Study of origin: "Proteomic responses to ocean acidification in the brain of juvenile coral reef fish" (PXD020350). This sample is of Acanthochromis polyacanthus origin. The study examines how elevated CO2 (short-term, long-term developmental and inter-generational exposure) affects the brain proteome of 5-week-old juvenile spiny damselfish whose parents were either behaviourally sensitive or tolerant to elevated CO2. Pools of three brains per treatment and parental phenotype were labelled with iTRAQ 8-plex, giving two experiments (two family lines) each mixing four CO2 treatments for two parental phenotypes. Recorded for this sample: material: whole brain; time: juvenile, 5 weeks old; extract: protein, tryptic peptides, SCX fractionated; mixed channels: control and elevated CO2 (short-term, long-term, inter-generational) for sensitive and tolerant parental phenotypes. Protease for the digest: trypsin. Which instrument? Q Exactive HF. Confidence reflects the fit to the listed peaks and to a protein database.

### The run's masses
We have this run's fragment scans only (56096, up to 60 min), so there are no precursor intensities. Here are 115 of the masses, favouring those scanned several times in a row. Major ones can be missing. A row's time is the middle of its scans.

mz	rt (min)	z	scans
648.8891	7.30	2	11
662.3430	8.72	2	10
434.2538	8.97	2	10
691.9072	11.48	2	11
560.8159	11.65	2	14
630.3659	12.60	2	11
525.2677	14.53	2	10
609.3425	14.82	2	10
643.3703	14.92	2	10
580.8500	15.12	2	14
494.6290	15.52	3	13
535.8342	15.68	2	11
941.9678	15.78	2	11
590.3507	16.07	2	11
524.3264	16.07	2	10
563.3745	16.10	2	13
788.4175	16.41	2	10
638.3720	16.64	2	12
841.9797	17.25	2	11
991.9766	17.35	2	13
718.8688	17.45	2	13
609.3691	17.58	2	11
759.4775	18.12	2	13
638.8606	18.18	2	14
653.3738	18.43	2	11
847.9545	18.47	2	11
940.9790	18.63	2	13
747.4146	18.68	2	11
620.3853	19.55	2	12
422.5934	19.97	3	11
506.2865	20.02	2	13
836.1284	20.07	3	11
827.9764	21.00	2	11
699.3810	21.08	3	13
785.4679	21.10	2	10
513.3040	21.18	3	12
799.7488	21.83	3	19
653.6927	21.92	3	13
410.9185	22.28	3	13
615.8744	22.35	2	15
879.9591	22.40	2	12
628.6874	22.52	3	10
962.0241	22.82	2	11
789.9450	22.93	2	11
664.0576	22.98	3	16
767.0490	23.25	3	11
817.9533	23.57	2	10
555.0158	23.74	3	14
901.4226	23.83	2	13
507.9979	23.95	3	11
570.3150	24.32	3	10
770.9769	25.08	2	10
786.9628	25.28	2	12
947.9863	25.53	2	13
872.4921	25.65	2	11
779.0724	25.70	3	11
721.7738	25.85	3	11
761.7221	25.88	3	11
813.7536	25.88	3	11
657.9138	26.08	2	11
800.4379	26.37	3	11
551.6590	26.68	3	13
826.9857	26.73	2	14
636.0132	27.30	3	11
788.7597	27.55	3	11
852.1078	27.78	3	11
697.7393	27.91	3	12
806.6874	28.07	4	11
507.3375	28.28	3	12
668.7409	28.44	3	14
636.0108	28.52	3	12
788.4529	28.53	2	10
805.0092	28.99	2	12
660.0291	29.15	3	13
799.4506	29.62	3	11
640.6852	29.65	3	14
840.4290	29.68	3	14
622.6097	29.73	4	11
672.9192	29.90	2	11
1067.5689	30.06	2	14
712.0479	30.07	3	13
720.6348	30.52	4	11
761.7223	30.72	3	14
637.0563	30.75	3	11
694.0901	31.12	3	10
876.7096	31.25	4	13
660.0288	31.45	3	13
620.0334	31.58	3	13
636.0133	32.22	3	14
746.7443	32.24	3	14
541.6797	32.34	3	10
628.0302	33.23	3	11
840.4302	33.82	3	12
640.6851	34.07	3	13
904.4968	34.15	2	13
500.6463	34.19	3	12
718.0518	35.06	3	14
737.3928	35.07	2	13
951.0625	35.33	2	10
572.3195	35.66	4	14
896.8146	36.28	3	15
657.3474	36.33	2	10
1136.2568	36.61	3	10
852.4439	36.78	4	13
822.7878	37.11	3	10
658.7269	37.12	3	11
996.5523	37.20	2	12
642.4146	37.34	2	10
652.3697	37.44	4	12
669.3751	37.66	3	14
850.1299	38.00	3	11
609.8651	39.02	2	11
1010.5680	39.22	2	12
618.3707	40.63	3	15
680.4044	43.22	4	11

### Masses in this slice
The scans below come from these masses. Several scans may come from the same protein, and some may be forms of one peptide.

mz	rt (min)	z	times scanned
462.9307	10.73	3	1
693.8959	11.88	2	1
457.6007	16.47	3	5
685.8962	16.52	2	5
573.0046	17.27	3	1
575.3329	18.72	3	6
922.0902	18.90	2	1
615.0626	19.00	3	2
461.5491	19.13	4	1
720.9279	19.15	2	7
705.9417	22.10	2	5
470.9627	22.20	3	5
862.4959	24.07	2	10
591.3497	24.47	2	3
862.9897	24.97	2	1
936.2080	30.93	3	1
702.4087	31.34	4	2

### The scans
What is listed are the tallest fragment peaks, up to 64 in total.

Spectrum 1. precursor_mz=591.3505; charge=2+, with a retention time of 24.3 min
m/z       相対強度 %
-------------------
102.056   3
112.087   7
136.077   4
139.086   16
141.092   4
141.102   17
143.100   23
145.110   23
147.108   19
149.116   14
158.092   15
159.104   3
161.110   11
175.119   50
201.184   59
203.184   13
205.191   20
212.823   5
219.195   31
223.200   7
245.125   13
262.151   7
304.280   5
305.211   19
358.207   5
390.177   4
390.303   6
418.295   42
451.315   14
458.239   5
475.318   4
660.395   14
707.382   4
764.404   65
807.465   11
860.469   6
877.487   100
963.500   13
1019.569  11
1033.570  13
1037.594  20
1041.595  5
Labelled peaks:
m/z 764.40: y7
m/z 175.12: y1
m/z 418.30: b1
m/z 305.21: whole tag
m/z 158.09: y1-NH3
m/z 660.40: b4
m/z 245.13: y2-NH3
m/z 807.47: b5
m/z 112.09: R-NH3 immonium
m/z 262.15: y2
m/z 390.30: a1
m/z 358.21: y3-NH3
m/z 390.18: GANF internal
m/z 475.32: b2
m/z 707.38: y6
Best hit: (itraq8)-IGANFLSR
Match confidence: 0.99
Other candidates: none in contention
Protein: Aspartate aminotransferase (A0A3Q1GDW7)

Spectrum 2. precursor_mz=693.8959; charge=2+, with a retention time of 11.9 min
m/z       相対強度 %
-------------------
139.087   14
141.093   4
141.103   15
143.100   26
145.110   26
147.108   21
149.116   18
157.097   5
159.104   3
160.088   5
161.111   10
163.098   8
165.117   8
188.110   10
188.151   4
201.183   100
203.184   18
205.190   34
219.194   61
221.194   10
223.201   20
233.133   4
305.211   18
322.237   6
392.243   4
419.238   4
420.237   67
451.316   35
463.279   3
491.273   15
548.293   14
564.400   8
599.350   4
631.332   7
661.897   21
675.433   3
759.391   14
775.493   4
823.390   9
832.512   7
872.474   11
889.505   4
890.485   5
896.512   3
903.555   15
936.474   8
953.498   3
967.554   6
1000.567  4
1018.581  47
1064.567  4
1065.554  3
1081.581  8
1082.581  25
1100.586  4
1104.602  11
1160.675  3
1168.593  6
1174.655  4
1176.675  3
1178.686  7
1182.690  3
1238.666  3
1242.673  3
Labelled peaks:
m/z 420.24: b1
m/z 451.32: y1
m/z 661.90: parent-CH4SO++
m/z 305.21: whole tag
m/z 491.27: b2
m/z 903.56: y6-CH4SO
m/z 759.39: b5-CH4SO
m/z 548.29: b3
m/z 872.47: b6-CH4SO
m/z 823.39: b5
m/z 564.40: y2
m/z 936.47: b6
m/z 631.33: b4-CH4SO
m/z 832.51: y5-CH4SO
m/z 967.55: y6
m/z 392.24: a1
m/z 775.49: y4-CH4SO
m/z 463.28: a2
m/z 675.43: y3-NH3
m/z 896.51: y5
Best hit: (itraq8)-DAGM(ox)QLK(itraq8)
Match confidence: 0.99
Other candidates: none in contention
Protein: Aspartate aminotransferase (A0A3Q1GDW7)

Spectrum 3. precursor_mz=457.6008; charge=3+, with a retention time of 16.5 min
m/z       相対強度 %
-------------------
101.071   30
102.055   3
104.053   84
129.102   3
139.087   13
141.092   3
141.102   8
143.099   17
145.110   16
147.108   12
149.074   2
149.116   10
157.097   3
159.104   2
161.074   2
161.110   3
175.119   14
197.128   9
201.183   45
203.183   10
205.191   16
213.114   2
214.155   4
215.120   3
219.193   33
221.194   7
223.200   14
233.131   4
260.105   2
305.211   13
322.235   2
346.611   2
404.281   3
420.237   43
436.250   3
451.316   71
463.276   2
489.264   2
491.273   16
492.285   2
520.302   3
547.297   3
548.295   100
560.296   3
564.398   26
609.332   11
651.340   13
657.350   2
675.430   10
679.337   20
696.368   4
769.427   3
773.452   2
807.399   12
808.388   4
Relative to scan 2, this peptide measures about 16.00 Da lighter. Shared peaks include scan 2's b1, b2, b3, y1 and y2. Shifted by that mass: that scan's b5 to 807.40.
Labelled peaks:
m/z 548.30: b3
m/z 104.05: M immonium
m/z 451.32: y1
m/z 420.24: b1
m/z 101.07: Q immonium
m/z 564.40: y2
m/z 679.34: b4
m/z 491.27: b2
m/z 651.34: a4
m/z 305.21: whole tag
m/z 807.40: b5
m/z 675.43: y3-NH3
m/z 520.30: a3
m/z 463.28: a2
m/z 260.11: MQ internal
Best hit: (itraq8)-DAGMQLK(itraq8)
Match confidence: 0.99
Other candidates: none in contention
Protein: Aspartate aminotransferase (A0A3Q1GDW7)

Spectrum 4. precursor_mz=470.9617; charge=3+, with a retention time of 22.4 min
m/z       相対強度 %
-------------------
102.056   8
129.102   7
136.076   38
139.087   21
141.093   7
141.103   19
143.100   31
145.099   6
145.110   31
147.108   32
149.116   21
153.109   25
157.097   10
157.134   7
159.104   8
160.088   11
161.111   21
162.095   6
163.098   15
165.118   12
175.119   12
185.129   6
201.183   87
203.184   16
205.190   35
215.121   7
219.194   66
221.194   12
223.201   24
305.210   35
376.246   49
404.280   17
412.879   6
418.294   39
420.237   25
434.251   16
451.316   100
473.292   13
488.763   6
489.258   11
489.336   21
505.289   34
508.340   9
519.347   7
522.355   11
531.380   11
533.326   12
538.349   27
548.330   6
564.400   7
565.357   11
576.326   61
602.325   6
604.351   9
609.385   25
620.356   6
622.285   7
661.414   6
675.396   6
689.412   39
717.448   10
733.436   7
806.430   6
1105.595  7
Labelled peaks:
m/z 451.32: y1
m/z 576.33: b3
m/z 376.25: b1
m/z 689.41: b4
m/z 305.21: whole tag
m/z 505.29: b2
m/z 538.35: y2
m/z 609.39: y3
m/z 102.06: E immonium
m/z 548.33: a3
m/z 661.41: a4
Best hit: (itraq8)-AEALIASK(itraq8)
Match confidence: 0.99
Other candidates: none in contention
Protein: Aspartate aminotransferase (A0A3Q1GDW7)

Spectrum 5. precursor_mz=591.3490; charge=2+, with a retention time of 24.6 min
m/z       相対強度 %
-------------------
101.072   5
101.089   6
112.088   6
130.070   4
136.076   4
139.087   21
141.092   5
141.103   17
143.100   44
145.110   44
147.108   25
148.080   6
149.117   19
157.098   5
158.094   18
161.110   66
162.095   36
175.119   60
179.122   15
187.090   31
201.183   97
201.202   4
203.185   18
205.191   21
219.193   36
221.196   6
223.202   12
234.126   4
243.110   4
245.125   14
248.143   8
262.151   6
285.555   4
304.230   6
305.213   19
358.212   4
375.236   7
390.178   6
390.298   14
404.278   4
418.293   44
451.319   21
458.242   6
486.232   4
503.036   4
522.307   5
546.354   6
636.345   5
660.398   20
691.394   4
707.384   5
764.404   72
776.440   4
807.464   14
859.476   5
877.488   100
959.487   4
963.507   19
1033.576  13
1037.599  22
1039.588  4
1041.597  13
The same precursor as scan 1 and at about the same time. Recurring here: that scan's b1, b4, b5, y1, y2, y6 and y7.
Labelled peaks:
m/z 764.40: y7
m/z 175.12: y1
m/z 418.29: b1
m/z 660.40: b4
m/z 305.21: whole tag
m/z 158.09: y1-NH3
m/z 807.46: b5
m/z 390.30: a1
m/z 245.13: y2-NH3
m/z 375.24: y3
m/z 112.09: R-NH3 immonium
m/z 546.35: b3
m/z 262.15: y2
m/z 390.18: GANF internal
m/z 707.38: y6
m/z 636.35: y5
m/z 522.31: y4
m/z 243.11: GAN internal
m/z 358.21: y3-NH3
Best hit: (itraq8)-IGANFLSR
Match confidence: 0.99
Other candidates: none in contention
Protein: Aspartate aminotransferase (A0A3Q1GDW7)

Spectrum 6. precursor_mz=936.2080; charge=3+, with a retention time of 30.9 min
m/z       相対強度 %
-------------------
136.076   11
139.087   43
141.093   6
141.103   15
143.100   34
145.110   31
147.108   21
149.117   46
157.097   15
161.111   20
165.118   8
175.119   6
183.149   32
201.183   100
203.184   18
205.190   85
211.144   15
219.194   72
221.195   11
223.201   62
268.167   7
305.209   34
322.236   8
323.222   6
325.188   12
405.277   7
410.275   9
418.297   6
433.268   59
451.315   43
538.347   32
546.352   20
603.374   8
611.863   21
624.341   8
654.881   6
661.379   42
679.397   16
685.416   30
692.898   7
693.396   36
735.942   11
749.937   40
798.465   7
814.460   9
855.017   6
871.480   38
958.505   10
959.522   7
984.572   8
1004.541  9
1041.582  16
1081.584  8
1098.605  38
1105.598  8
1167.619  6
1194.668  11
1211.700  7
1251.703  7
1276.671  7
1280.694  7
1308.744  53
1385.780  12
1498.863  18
Labelled peaks:
m/z 433.27: b1
m/z 1308.74: y10
m/z 451.32: y1
m/z 661.38: b3
m/z 749.94: b7++
m/z 871.48: y5
m/z 1098.61: y8
m/z 693.40: b6++
m/z 305.21: whole tag
m/z 183.15: LP-CO internal
m/z 538.35: y2
m/z 685.42: y3
m/z 611.86: b5++
m/z 546.35: b2
m/z 1498.86: b7
m/z 1041.58: y7
m/z 211.14: LP internal
m/z 1385.78: b6
m/z 325.19: PIGG internal
m/z 1194.67: y9-NH3
m/z 136.08: Y immonium
m/z 814.46: y4
m/z 1081.58: y8-NH3
m/z 984.57: y6
m/z 1211.70: y9
m/z 798.47: b8++
m/z 405.28: a1
m/z 654.88: y10++
m/z 855.02: b9++
Best hit: (itraq8)-QLDK(itraq8)EYLPIGGLGEFSK(itraq8)
Match confidence: 0.99
Other candidates: none in contention
Protein: Aspartate aminotransferase (A0A3Q1GDW7)

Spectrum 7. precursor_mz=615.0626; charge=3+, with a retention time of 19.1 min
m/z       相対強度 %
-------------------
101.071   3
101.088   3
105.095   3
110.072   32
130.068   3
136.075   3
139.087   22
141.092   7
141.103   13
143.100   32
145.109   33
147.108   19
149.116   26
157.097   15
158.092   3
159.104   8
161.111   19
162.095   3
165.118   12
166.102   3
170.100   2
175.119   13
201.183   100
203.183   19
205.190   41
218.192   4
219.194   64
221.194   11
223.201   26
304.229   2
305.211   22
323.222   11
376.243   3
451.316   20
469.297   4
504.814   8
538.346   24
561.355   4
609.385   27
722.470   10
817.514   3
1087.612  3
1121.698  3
Against scan 4, the neutral mass is about 432.30 Da heavier. Shared peaks include that scan's y1, y2 and y3. Moved by the same mass: scan 4's b4 to 1121.70 (b5 here).
Labelled peaks:
m/z 609.39: y3
m/z 538.35: y2
m/z 305.21: whole tag
m/z 451.32: y1
m/z 722.47: y4
m/z 504.81: b4++
m/z 469.30: b3++
m/z 561.36: b5++
m/z 1121.70: b5
Best hit: (itraq8)-K(itraq8)AEALIASK(itraq8)
Match confidence: 0.90
Other candidates: none in contention
Protein: Aspartate aminotransferase (A0A3Q1GDW7)

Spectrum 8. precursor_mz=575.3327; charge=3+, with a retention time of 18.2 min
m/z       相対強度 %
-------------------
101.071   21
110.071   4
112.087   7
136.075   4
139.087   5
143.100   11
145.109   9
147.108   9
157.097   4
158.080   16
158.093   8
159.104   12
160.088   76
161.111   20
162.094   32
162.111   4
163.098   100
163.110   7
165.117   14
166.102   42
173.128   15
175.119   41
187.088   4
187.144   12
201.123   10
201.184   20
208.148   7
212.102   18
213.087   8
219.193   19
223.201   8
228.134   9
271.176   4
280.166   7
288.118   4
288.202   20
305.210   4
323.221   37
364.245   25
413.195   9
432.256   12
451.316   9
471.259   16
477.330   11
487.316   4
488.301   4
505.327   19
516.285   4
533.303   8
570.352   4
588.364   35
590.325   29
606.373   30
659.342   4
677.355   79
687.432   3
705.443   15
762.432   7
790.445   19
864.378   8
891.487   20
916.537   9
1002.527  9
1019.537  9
Labelled peaks:
m/z 677.36: y7
m/z 175.12: y1
m/z 588.36: b3-H2O
m/z 606.37: b3
m/z 590.33: y6
m/z 364.25: a1
m/z 101.07: Q immonium
m/z 288.20: y2
m/z 891.49: y9
m/z 790.45: y8
m/z 505.33: b2
m/z 705.44: b4
m/z 432.26: y4
m/z 477.33: a2
m/z 1019.54: y10
m/z 916.54: b6-H2O
m/z 1002.53: y10-NH3
m/z 533.30: y5
m/z 158.09: y1-NH3
m/z 112.09: R-NH3 immonium
m/z 271.18: y2-NH3
m/z 659.34: y7-H2O
m/z 487.32: b2-H2O
m/z 305.21: whole tag
m/z 687.43: b4-H2O
Best hit: (itraq8)-SITVQTISGTGSLR
Match confidence: 0.99
Other candidates: none in contention
Protein: Aspartate aminotransferase (A0A3Q1GDW7)

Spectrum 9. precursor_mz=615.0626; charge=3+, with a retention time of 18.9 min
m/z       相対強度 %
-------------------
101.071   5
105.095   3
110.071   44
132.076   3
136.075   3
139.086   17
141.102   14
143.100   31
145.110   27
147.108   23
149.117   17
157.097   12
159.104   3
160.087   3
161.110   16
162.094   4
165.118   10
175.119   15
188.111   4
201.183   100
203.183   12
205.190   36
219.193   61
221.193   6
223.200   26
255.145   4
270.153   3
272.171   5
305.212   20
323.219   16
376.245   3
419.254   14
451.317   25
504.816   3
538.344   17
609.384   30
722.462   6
Same precursor as scan 7 and at about the same time. Recurring here: that scan's b4++, y1, y2, y3 and y4.
Labelled peaks:
m/z 609.38: y3
m/z 451.32: y1
m/z 305.21: whole tag
m/z 538.34: y2
m/z 722.46: y4
m/z 504.82: b4++
Best hit: (itraq8)-K(itraq8)AEALIASK(itraq8)
Match confidence: 0.90
Other candidates: none in contention
Protein: Aspartate aminotransferase (A0A3Q1GDW7)

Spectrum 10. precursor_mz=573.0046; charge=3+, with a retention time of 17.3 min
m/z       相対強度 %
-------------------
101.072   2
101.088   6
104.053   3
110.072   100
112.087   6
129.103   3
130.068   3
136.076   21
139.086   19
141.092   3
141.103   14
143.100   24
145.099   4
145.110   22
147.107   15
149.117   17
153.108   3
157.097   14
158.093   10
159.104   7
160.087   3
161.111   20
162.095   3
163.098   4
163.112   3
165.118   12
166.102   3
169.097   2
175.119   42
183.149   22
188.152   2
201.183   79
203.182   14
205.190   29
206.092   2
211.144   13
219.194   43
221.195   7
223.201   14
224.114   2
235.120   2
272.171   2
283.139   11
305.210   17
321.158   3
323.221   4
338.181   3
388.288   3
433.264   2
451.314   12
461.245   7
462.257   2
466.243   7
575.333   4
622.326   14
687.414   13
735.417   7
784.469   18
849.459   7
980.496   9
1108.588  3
Labelled peaks:
m/z 175.12: y1
m/z 136.08: Y immonium
m/z 305.21: whole tag
m/z 622.33: y6
m/z 158.09: y1-NH3
m/z 980.50: y9
m/z 735.42: y7
m/z 849.46: y8
m/z 466.24: y4
m/z 112.09: R-NH3 immonium
m/z 321.16: y2-NH3
m/z 104.05: M immonium
m/z 338.18: y2
Best hit: (itraq8)-K(itraq8)MNLGVGAYR
Match confidence: 0.99
Other candidates: none in contention
Protein: Aspartate aminotransferase (A0A3Q1GDW7)

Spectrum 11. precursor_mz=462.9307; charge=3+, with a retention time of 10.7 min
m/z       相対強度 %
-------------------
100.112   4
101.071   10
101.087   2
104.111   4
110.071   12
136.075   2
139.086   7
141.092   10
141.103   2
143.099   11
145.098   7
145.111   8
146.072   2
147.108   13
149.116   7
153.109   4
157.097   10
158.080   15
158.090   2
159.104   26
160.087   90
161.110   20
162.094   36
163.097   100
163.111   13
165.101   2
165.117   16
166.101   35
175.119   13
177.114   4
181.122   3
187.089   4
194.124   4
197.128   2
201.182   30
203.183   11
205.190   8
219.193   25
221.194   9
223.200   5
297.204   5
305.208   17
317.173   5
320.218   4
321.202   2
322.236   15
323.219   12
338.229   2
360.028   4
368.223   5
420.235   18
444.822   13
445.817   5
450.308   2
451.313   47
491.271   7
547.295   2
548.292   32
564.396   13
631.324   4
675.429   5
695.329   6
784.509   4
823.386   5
Same neutral mass as scan 2, in a different charge state. Recurring here: that scan's b1, b2, b3, b5, y1 and y2.
Labelled peaks:
m/z 451.31: y1
m/z 548.29: b3
m/z 420.24: b1
m/z 305.21: whole tag
m/z 564.40: y2
m/z 101.07: Q immonium
m/z 491.27: b2
m/z 695.33: b4
m/z 675.43: y3-NH3
m/z 823.39: b5
Best hit: (itraq8)-DAGM(ox)QLK(itraq8)
Match confidence: 0.90
Other candidates: none in contention
Protein: Aspartate aminotransferase (A0A3Q1GDW7)

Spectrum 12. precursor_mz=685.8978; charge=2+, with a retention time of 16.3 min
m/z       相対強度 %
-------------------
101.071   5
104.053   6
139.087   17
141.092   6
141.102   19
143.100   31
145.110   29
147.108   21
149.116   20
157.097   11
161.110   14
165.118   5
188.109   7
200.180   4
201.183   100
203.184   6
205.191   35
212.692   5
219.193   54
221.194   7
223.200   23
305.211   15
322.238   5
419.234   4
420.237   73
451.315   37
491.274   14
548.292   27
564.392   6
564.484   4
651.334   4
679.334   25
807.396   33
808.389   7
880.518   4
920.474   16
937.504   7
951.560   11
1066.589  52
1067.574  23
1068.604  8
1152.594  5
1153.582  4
Same neutral mass as scan 3, in a different charge state and at about the same time. The peaks in common include scan 3's b1, b2, b3, b4, b5, y1 and y2.
Labelled peaks:
m/z 420.24: b1
m/z 451.32: y1
m/z 807.40: b5
m/z 548.29: b3
m/z 679.33: b4
m/z 920.47: b6
m/z 305.21: whole tag
m/z 491.27: b2
m/z 951.56: y6
m/z 104.05: M immonium
m/z 564.39: y2
m/z 101.07: Q immonium
m/z 880.52: y5
Best hit: (itraq8)-DAGMQLK(itraq8)
Match confidence: 0.99
Other candidates: none in contention
Protein: Aspartate aminotransferase (A0A3Q1GDW7)

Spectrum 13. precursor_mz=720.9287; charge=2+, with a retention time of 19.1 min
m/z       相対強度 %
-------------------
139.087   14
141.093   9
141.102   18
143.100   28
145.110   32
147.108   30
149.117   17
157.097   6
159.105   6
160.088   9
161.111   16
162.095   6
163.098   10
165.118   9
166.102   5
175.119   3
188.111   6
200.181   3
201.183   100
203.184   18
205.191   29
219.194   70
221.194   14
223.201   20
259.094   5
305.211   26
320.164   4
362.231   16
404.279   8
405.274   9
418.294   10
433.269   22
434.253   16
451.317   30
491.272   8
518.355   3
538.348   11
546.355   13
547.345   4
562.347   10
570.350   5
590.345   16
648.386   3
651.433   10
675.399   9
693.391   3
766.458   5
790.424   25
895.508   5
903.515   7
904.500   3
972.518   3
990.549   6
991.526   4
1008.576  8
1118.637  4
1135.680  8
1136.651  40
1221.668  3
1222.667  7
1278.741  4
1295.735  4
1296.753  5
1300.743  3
Labelled peaks:
m/z 451.32: y1
m/z 305.21: whole tag
m/z 790.42: b5
m/z 433.27: b2
m/z 362.23: b1
m/z 546.36: b3
m/z 538.35: y2
m/z 651.43: y3
m/z 675.40: b4
m/z 405.27: a2
m/z 1008.58: y6
m/z 903.52: b6
m/z 990.55: b7
m/z 895.51: y5
m/z 766.46: y4
m/z 518.36: a3
m/z 972.52: b7-H2O
Best hit: (itraq8)-GALEDISK(itraq8)
Match confidence: 0.99
Other candidates: none in contention
Protein: Aspartate aminotransferase (A0A3Q1GDW7)

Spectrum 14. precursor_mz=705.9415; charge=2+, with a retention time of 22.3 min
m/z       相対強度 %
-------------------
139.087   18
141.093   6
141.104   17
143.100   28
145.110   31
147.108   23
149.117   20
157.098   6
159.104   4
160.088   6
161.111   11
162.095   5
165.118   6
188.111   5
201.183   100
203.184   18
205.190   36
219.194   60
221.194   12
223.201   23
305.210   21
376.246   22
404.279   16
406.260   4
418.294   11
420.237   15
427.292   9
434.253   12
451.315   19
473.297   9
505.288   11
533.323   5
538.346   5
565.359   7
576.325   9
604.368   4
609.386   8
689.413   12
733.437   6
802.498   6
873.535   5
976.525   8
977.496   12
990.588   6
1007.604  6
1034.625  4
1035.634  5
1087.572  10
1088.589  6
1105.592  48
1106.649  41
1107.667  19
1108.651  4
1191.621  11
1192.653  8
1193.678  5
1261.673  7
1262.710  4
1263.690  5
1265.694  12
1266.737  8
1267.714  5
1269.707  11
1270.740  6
The same neutral mass as scan 4, in a different charge state and at about the same time. Recurring here: that scan's b1, b2, b3, b4, y1, y2 and y3.
Labelled peaks:
m/z 376.25: b1
m/z 305.21: whole tag
m/z 451.32: y1
m/z 689.41: b4
m/z 505.29: b2
m/z 576.33: b3
m/z 609.39: y3
m/z 802.50: b5
m/z 538.35: y2
m/z 1035.63: y7
m/z 873.54: b6
Best hit: (itraq8)-AEALIASK(itraq8)
Match confidence: 0.90
Other candidates: none in contention
Protein: Aspartate aminotransferase (A0A3Q1GDW7)

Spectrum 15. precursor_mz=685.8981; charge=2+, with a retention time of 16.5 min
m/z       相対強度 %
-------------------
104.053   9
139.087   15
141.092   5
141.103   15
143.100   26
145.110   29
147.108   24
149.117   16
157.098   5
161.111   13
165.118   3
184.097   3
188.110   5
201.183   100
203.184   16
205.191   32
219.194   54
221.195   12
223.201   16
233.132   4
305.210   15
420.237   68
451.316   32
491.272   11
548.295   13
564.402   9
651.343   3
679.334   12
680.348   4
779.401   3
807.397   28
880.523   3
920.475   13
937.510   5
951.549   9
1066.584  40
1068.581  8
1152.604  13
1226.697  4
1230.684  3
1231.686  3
Same precursor as scan 12 and at about the same time. Recurring here: that scan's b3, b4, b5, b6, y1, y2, y5 and y6.
Labelled peaks:
m/z 420.24: b1
m/z 451.32: y1
m/z 807.40: b5
m/z 305.21: whole tag
m/z 548.30: b3
m/z 920.48: b6
m/z 679.33: b4
m/z 491.27: b2
m/z 951.55: y6
m/z 564.40: y2
m/z 104.05: M immonium
m/z 651.34: a4
m/z 779.40: a5
m/z 880.52: y5
Best hit: (itraq8)-DAGMQLK(itraq8)
Match confidence: 0.99
Other candidates: none in contention
Protein: Aspartate aminotransferase (A0A3Q1GDW7)

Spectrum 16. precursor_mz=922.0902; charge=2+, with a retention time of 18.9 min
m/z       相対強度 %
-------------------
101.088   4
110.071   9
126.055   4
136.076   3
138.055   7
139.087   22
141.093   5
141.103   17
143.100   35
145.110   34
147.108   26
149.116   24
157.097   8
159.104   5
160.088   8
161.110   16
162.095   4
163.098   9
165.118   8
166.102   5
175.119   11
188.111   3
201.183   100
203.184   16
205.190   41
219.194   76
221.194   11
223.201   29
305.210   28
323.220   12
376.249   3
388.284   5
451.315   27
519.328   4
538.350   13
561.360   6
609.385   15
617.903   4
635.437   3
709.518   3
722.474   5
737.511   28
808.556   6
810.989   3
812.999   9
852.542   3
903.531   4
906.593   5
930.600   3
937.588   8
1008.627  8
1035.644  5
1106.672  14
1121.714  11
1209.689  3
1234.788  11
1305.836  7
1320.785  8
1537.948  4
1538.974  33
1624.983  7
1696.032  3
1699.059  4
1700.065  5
The same neutral mass as scan 7, in a different charge state and at about the same time. The peaks in common include scan 7's b5, b5++, y1, y2, y3 and y4.
Labelled peaks:
m/z 737.51: b1
m/z 305.21: whole tag
m/z 451.32: y1
m/z 609.39: y3
m/z 1106.67: y8
m/z 538.35: y2
m/z 1121.71: b5
m/z 1234.79: b6
m/z 937.59: b3
m/z 1008.63: b4
m/z 1305.84: b7
m/z 561.36: b5++
m/z 808.56: b2
m/z 722.47: y4
m/z 906.59: y6
m/z 1035.64: y7
m/z 617.90: b6++
m/z 709.52: a1
Best hit: (itraq8)-K(itraq8)AEALIASK(itraq8)
Match confidence: 0.99
Other candidates: none in contention
Protein: Aspartate aminotransferase (A0A3Q1GDW7)

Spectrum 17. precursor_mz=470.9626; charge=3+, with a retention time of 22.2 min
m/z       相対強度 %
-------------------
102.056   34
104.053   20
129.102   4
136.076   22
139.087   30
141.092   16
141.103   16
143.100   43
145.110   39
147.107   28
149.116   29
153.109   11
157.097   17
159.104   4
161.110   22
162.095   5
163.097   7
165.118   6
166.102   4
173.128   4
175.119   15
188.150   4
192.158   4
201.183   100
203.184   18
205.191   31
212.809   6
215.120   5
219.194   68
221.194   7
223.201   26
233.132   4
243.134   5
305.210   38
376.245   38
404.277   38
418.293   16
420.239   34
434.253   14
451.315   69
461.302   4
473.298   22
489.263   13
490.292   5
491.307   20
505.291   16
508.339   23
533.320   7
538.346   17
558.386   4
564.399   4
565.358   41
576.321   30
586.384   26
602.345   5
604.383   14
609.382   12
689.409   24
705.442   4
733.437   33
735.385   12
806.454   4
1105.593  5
The same neutral mass as scan 14, at another charge and at about the same time. The peaks in common include scan 14's b1, b2, b3, b4, y1, y2 and y3.
Labelled peaks:
m/z 451.32: y1
m/z 305.21: whole tag
m/z 376.25: b1
m/z 102.06: E immonium
m/z 576.32: b3
m/z 689.41: b4
m/z 538.35: y2
m/z 505.29: b2
m/z 609.38: y3
m/z 705.44: y4-NH3
Best hit: (itraq8)-AEALIASK(itraq8)
Match confidence: 0.95
Other candidates: none in contention
Protein: Aspartate aminotransferase (A0A3Q1GDW7)

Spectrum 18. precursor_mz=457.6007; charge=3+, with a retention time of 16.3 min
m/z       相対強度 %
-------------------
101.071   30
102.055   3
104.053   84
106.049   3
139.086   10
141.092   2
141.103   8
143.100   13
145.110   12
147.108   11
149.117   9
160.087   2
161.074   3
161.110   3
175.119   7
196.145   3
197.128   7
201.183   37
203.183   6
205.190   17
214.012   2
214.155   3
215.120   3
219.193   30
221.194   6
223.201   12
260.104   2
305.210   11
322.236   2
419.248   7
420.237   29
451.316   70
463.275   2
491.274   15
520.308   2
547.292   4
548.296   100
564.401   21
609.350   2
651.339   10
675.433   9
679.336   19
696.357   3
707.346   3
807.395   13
Same precursor as scan 3 and at about the same time. The peaks in common include scan 3's b1, b2, b3, b4, b5, y1 and y2.
Labelled peaks:
m/z 548.30: b3
m/z 104.05: M immonium
m/z 451.32: y1
m/z 101.07: Q immonium
m/z 420.24: b1
m/z 564.40: y2
m/z 679.34: b4
m/z 491.27: b2
m/z 807.40: b5
m/z 305.21: whole tag
m/z 651.34: a4
m/z 675.43: y3-NH3
m/z 463.28: a2
m/z 260.10: MQ internal
Best hit: (itraq8)-DAGMQLK(itraq8)
Match confidence: 0.99
Other candidates: none in contention
Protein: Aspartate aminotransferase (A0A3Q1GDW7)

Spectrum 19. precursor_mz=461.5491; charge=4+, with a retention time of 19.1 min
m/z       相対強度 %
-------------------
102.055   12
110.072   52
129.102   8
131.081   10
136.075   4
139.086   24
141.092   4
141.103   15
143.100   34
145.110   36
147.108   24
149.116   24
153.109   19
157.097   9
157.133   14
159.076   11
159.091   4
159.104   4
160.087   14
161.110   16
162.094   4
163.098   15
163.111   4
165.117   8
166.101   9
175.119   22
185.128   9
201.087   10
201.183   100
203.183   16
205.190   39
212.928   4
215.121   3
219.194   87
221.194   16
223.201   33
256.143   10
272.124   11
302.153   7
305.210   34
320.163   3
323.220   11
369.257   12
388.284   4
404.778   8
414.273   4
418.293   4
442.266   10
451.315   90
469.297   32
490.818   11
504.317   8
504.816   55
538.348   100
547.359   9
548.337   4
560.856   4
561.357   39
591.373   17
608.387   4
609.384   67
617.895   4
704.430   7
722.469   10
The same neutral mass as scan 7, in a different charge state and at about the same time. Recurring here: that scan's b3++, b4++, b5++, y1, y2, y3 and y4.
Labelled peaks:
m/z 538.35: y2
m/z 451.32: y1
m/z 609.38: y3
m/z 504.82: b4++
m/z 561.36: b5++
m/z 305.21: whole tag
m/z 469.30: b3++
m/z 591.37: y3-H2O
m/z 102.06: E immonium
m/z 369.26: b1++
m/z 272.12: AEA internal
m/z 722.47: y4
m/z 404.78: b2++
m/z 617.90: b6++
Best hit: (itraq8)-K(itraq8)AEALIASK(itraq8)
Match confidence: 0.99
Other candidates: none in contention
Protein: Aspartate aminotransferase (A0A3Q1GDW7)

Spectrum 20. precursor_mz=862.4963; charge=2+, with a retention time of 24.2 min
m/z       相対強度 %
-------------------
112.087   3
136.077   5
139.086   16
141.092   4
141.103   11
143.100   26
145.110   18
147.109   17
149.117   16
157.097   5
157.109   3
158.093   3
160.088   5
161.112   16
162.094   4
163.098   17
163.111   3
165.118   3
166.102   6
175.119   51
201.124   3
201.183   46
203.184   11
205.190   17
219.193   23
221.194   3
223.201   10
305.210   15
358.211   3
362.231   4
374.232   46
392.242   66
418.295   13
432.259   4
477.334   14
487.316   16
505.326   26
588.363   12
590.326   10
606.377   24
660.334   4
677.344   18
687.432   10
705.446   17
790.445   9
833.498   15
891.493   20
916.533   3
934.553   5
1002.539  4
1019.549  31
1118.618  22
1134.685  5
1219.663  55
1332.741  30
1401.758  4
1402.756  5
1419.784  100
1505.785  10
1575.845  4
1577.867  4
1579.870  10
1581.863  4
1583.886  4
Same neutral mass as scan 8, in a different charge state, but 6 min later. The peaks in common include that scan's b3, b4, y1, y4, y6, y8, y9 and y10.
Labelled peaks:
m/z 1419.78: b12-NH3
m/z 392.24: b1
m/z 1219.66: y12
m/z 175.12: y1
m/z 1019.55: y10
m/z 1332.74: y13
m/z 505.33: b2
m/z 606.38: b3
m/z 1118.62: y11
m/z 891.49: y9
m/z 705.45: b4
m/z 487.32: b2-H2O
m/z 833.50: b5
m/z 305.21: whole tag
m/z 477.33: a2
m/z 588.36: b3-H2O
m/z 687.43: b4-H2O
m/z 590.33: y6
m/z 790.45: y8
m/z 934.55: b6
m/z 1134.69: b8
m/z 432.26: y4
m/z 1002.54: y10-NH3
m/z 660.33: y7-NH3
m/z 916.53: b6-H2O
m/z 201.12: TV internal
m/z 158.09: y1-NH3
m/z 112.09: R-NH3 immonium
m/z 358.21: y3-NH3
m/z 157.11: y1-H2O
Best hit: (itraq8)-SITVQTISGTGSLR
Match confidence: 0.99
Other candidates: none in contention
Protein: Aspartate aminotransferase (A0A3Q1GDW7)

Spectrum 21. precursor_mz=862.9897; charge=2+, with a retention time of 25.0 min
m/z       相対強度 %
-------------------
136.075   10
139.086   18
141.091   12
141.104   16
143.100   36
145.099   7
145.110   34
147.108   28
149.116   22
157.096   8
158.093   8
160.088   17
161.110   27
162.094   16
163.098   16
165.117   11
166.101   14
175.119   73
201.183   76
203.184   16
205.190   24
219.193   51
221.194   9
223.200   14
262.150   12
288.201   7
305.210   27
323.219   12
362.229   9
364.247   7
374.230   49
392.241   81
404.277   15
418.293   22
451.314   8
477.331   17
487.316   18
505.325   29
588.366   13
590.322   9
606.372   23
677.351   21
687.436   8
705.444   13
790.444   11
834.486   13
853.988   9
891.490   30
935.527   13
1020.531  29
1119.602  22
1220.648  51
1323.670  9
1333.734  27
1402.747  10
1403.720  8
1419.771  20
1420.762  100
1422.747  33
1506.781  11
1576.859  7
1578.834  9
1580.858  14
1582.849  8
Against scan 20, this peptide measures about 0.99 Da heavier. Shared peaks include that scan's b1, b2, b3, b4, y1, y6, y8 and y9. Shifted by that mass: that scan's b5 to 834.49, b6 to 935.53, y10 to 1020.53, y11 to 1119.60, y12 to 1220.65.
Labelled peaks:
m/z 1420.76: b12-NH3
m/z 392.24: b1
m/z 175.12: y1
m/z 1220.65: y12
m/z 891.49: y9
m/z 505.33: b2
m/z 1020.53: y10
m/z 1333.73: y13
m/z 305.21: whole tag
m/z 606.37: b3
m/z 1119.60: y11
m/z 677.35: y7
m/z 1419.77: b12-H2O
m/z 487.32: b2-H2O
m/z 477.33: a2
m/z 588.37: b3-H2O
m/z 705.44: b4
m/z 834.49: b5
m/z 935.53: b6
m/z 790.44: y8
m/z 853.99: parent-H2O++
m/z 590.32: y6
m/z 687.44: b4-H2O
m/z 158.09: y1-NH3
m/z 364.25: a1
m/z 288.20: y2
Best hit: (itraq8)-SITVQ(deam)TISGTGSLR
Match confidence: 0.99
Other candidates: none in contention
Protein: Aspartate aminotransferase (A0A3Q1GDW7)

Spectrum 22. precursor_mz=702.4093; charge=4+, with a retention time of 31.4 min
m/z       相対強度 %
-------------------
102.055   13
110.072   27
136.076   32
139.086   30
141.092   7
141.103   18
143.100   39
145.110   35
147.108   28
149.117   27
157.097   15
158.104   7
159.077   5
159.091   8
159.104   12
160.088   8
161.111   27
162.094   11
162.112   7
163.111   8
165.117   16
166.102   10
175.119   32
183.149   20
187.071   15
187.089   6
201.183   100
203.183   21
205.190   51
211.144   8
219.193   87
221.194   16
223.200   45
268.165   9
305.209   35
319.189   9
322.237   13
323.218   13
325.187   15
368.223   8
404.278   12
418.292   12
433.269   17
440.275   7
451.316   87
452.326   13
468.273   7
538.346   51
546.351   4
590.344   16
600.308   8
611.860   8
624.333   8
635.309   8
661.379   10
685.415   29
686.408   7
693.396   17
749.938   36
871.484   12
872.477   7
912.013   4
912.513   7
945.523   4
The same neutral mass as scan 6, in a different charge state. The peaks in common include scan 6's b3, b5++, b6++, b7++, y1, y2, y3 and y5.
Labelled peaks:
m/z 451.32: y1
m/z 538.35: y2
m/z 749.94: b7++
m/z 305.21: whole tag
m/z 136.08: Y immonium
m/z 685.42: y3
m/z 693.40: b6++
m/z 433.27: b1
m/z 325.19: PIGG internal
m/z 102.06: E immonium
m/z 871.48: y5
m/z 661.38: b3
m/z 268.17: PIG internal
m/z 611.86: b5++
m/z 912.51: b11++ M+1
m/z 546.35: b2
m/z 912.01: b11++
Best hit: (itraq8)-QLDK(itraq8)EYLPIGGLGEFSK(itraq8)
Match confidence: 0.99
Other candidates: none in contention
Protein: Aspartate aminotransferase (A0A3Q1GDW7)

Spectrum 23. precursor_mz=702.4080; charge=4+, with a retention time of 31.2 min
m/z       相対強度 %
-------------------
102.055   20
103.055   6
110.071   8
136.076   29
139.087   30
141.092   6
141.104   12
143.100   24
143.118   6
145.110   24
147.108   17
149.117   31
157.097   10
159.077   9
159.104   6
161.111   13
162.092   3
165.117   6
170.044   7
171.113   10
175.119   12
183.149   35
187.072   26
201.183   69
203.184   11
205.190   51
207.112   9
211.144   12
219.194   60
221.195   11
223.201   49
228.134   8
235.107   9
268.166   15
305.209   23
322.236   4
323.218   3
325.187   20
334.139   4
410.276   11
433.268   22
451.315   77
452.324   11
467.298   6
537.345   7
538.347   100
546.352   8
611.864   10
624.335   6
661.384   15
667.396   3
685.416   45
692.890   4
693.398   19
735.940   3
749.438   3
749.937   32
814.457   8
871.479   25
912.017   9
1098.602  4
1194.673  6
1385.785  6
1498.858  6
The same neutral mass as scan 6, in a different charge state and at about the same time. The peaks in common include scan 6's b7, b7++, y1, y2, y3, y4, y5 and y8.
Labelled peaks:
m/z 538.35: y2
m/z 451.32: y1
m/z 685.42: y3
m/z 749.94: b7++
m/z 136.08: Y immonium
m/z 871.48: y5
m/z 305.21: whole tag
m/z 433.27: b1
m/z 325.19: PIGG internal
m/z 102.06: E immonium
m/z 693.40: b6++
m/z 268.17: PIG internal
m/z 661.38: b3
m/z 611.86: b5++
m/z 912.02: b11++
m/z 546.35: b2
m/z 228.13: IGG internal
m/z 814.46: y4
m/z 1498.86: b7
m/z 1385.79: b6
m/z 1194.67: y9-NH3
m/z 334.14: GEF internal
m/z 1098.60: y8
Best hit: (itraq8)-QLDK(itraq8)EYLPIGGLGEFSK(itraq8)
Match confidence: 0.99
Other candidates: none in contention
Protein: Aspartate aminotransferase (A0A3Q1GDW7)

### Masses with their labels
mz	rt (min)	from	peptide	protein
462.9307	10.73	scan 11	(itraq8)-DAGM(ox)QLK(itraq8)	Aspartate aminotransferase (A0A3Q1GDW7)
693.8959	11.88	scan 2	(itraq8)-DAGM(ox)QLK(itraq8)	Aspartate aminotransferase (A0A3Q1GDW7)
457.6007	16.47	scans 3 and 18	(itraq8)-DAGMQLK(itraq8)	Aspartate aminotransferase (A0A3Q1GDW7)
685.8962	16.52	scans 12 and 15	(itraq8)-DAGMQLK(itraq8)	Aspartate aminotransferase (A0A3Q1GDW7)
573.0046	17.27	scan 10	(itraq8)-K(itraq8)MNLGVGAYR	Aspartate aminotransferase (A0A3Q1GDW7)
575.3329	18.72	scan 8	(itraq8)-SITVQTISGTGSLR	Aspartate aminotransferase (A0A3Q1GDW7)
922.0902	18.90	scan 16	(itraq8)-K(itraq8)AEALIASK(itraq8)	Aspartate aminotransferase (A0A3Q1GDW7)
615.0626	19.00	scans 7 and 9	(itraq8)-K(itraq8)AEALIASK(itraq8)	Aspartate aminotransferase (A0A3Q1GDW7)
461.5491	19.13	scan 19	(itraq8)-K(itraq8)AEALIASK(itraq8)	Aspartate aminotransferase (A0A3Q1GDW7)
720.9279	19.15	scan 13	(itraq8)-GALEDISK(itraq8)	Aspartate aminotransferase (A0A3Q1GDW7)
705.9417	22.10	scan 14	(itraq8)-AEALIASK(itraq8)	Aspartate aminotransferase (A0A3Q1GDW7)
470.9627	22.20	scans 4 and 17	(itraq8)-AEALIASK(itraq8)	Aspartate aminotransferase (A0A3Q1GDW7)
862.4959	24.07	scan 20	(itraq8)-SITVQTISGTGSLR	Aspartate aminotransferase (A0A3Q1GDW7)
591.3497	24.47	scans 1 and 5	(itraq8)-IGANFLSR	Aspartate aminotransferase (A0A3Q1GDW7)
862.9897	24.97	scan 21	(itraq8)-SITVQ(deam)TISGTGSLR	Aspartate aminotransferase (A0A3Q1GDW7)
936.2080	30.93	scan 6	(itraq8)-QLDK(itraq8)EYLPIGGLGEFSK(itraq8)	Aspartate aminotransferase (A0A3Q1GDW7)
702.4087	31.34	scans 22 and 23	(itraq8)-QLDK(itraq8)EYLPIGGLGEFSK(itraq8)	Aspartate aminotransferase (A0A3Q1GDW7)

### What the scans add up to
- Scans 1, 2, 3, 4, 5, 6, 7, 8, 9, 10, 11, 12, 13, 14, 15, 16, 17, 18, 19, 20, 21, 22 and 23: 8 peptides of Aspartate aminotransferase (A0A3Q1GDW7). These scans cover residues 57-66, 80-105, 124-145, 169-175 and 191-198 of its 428 residues.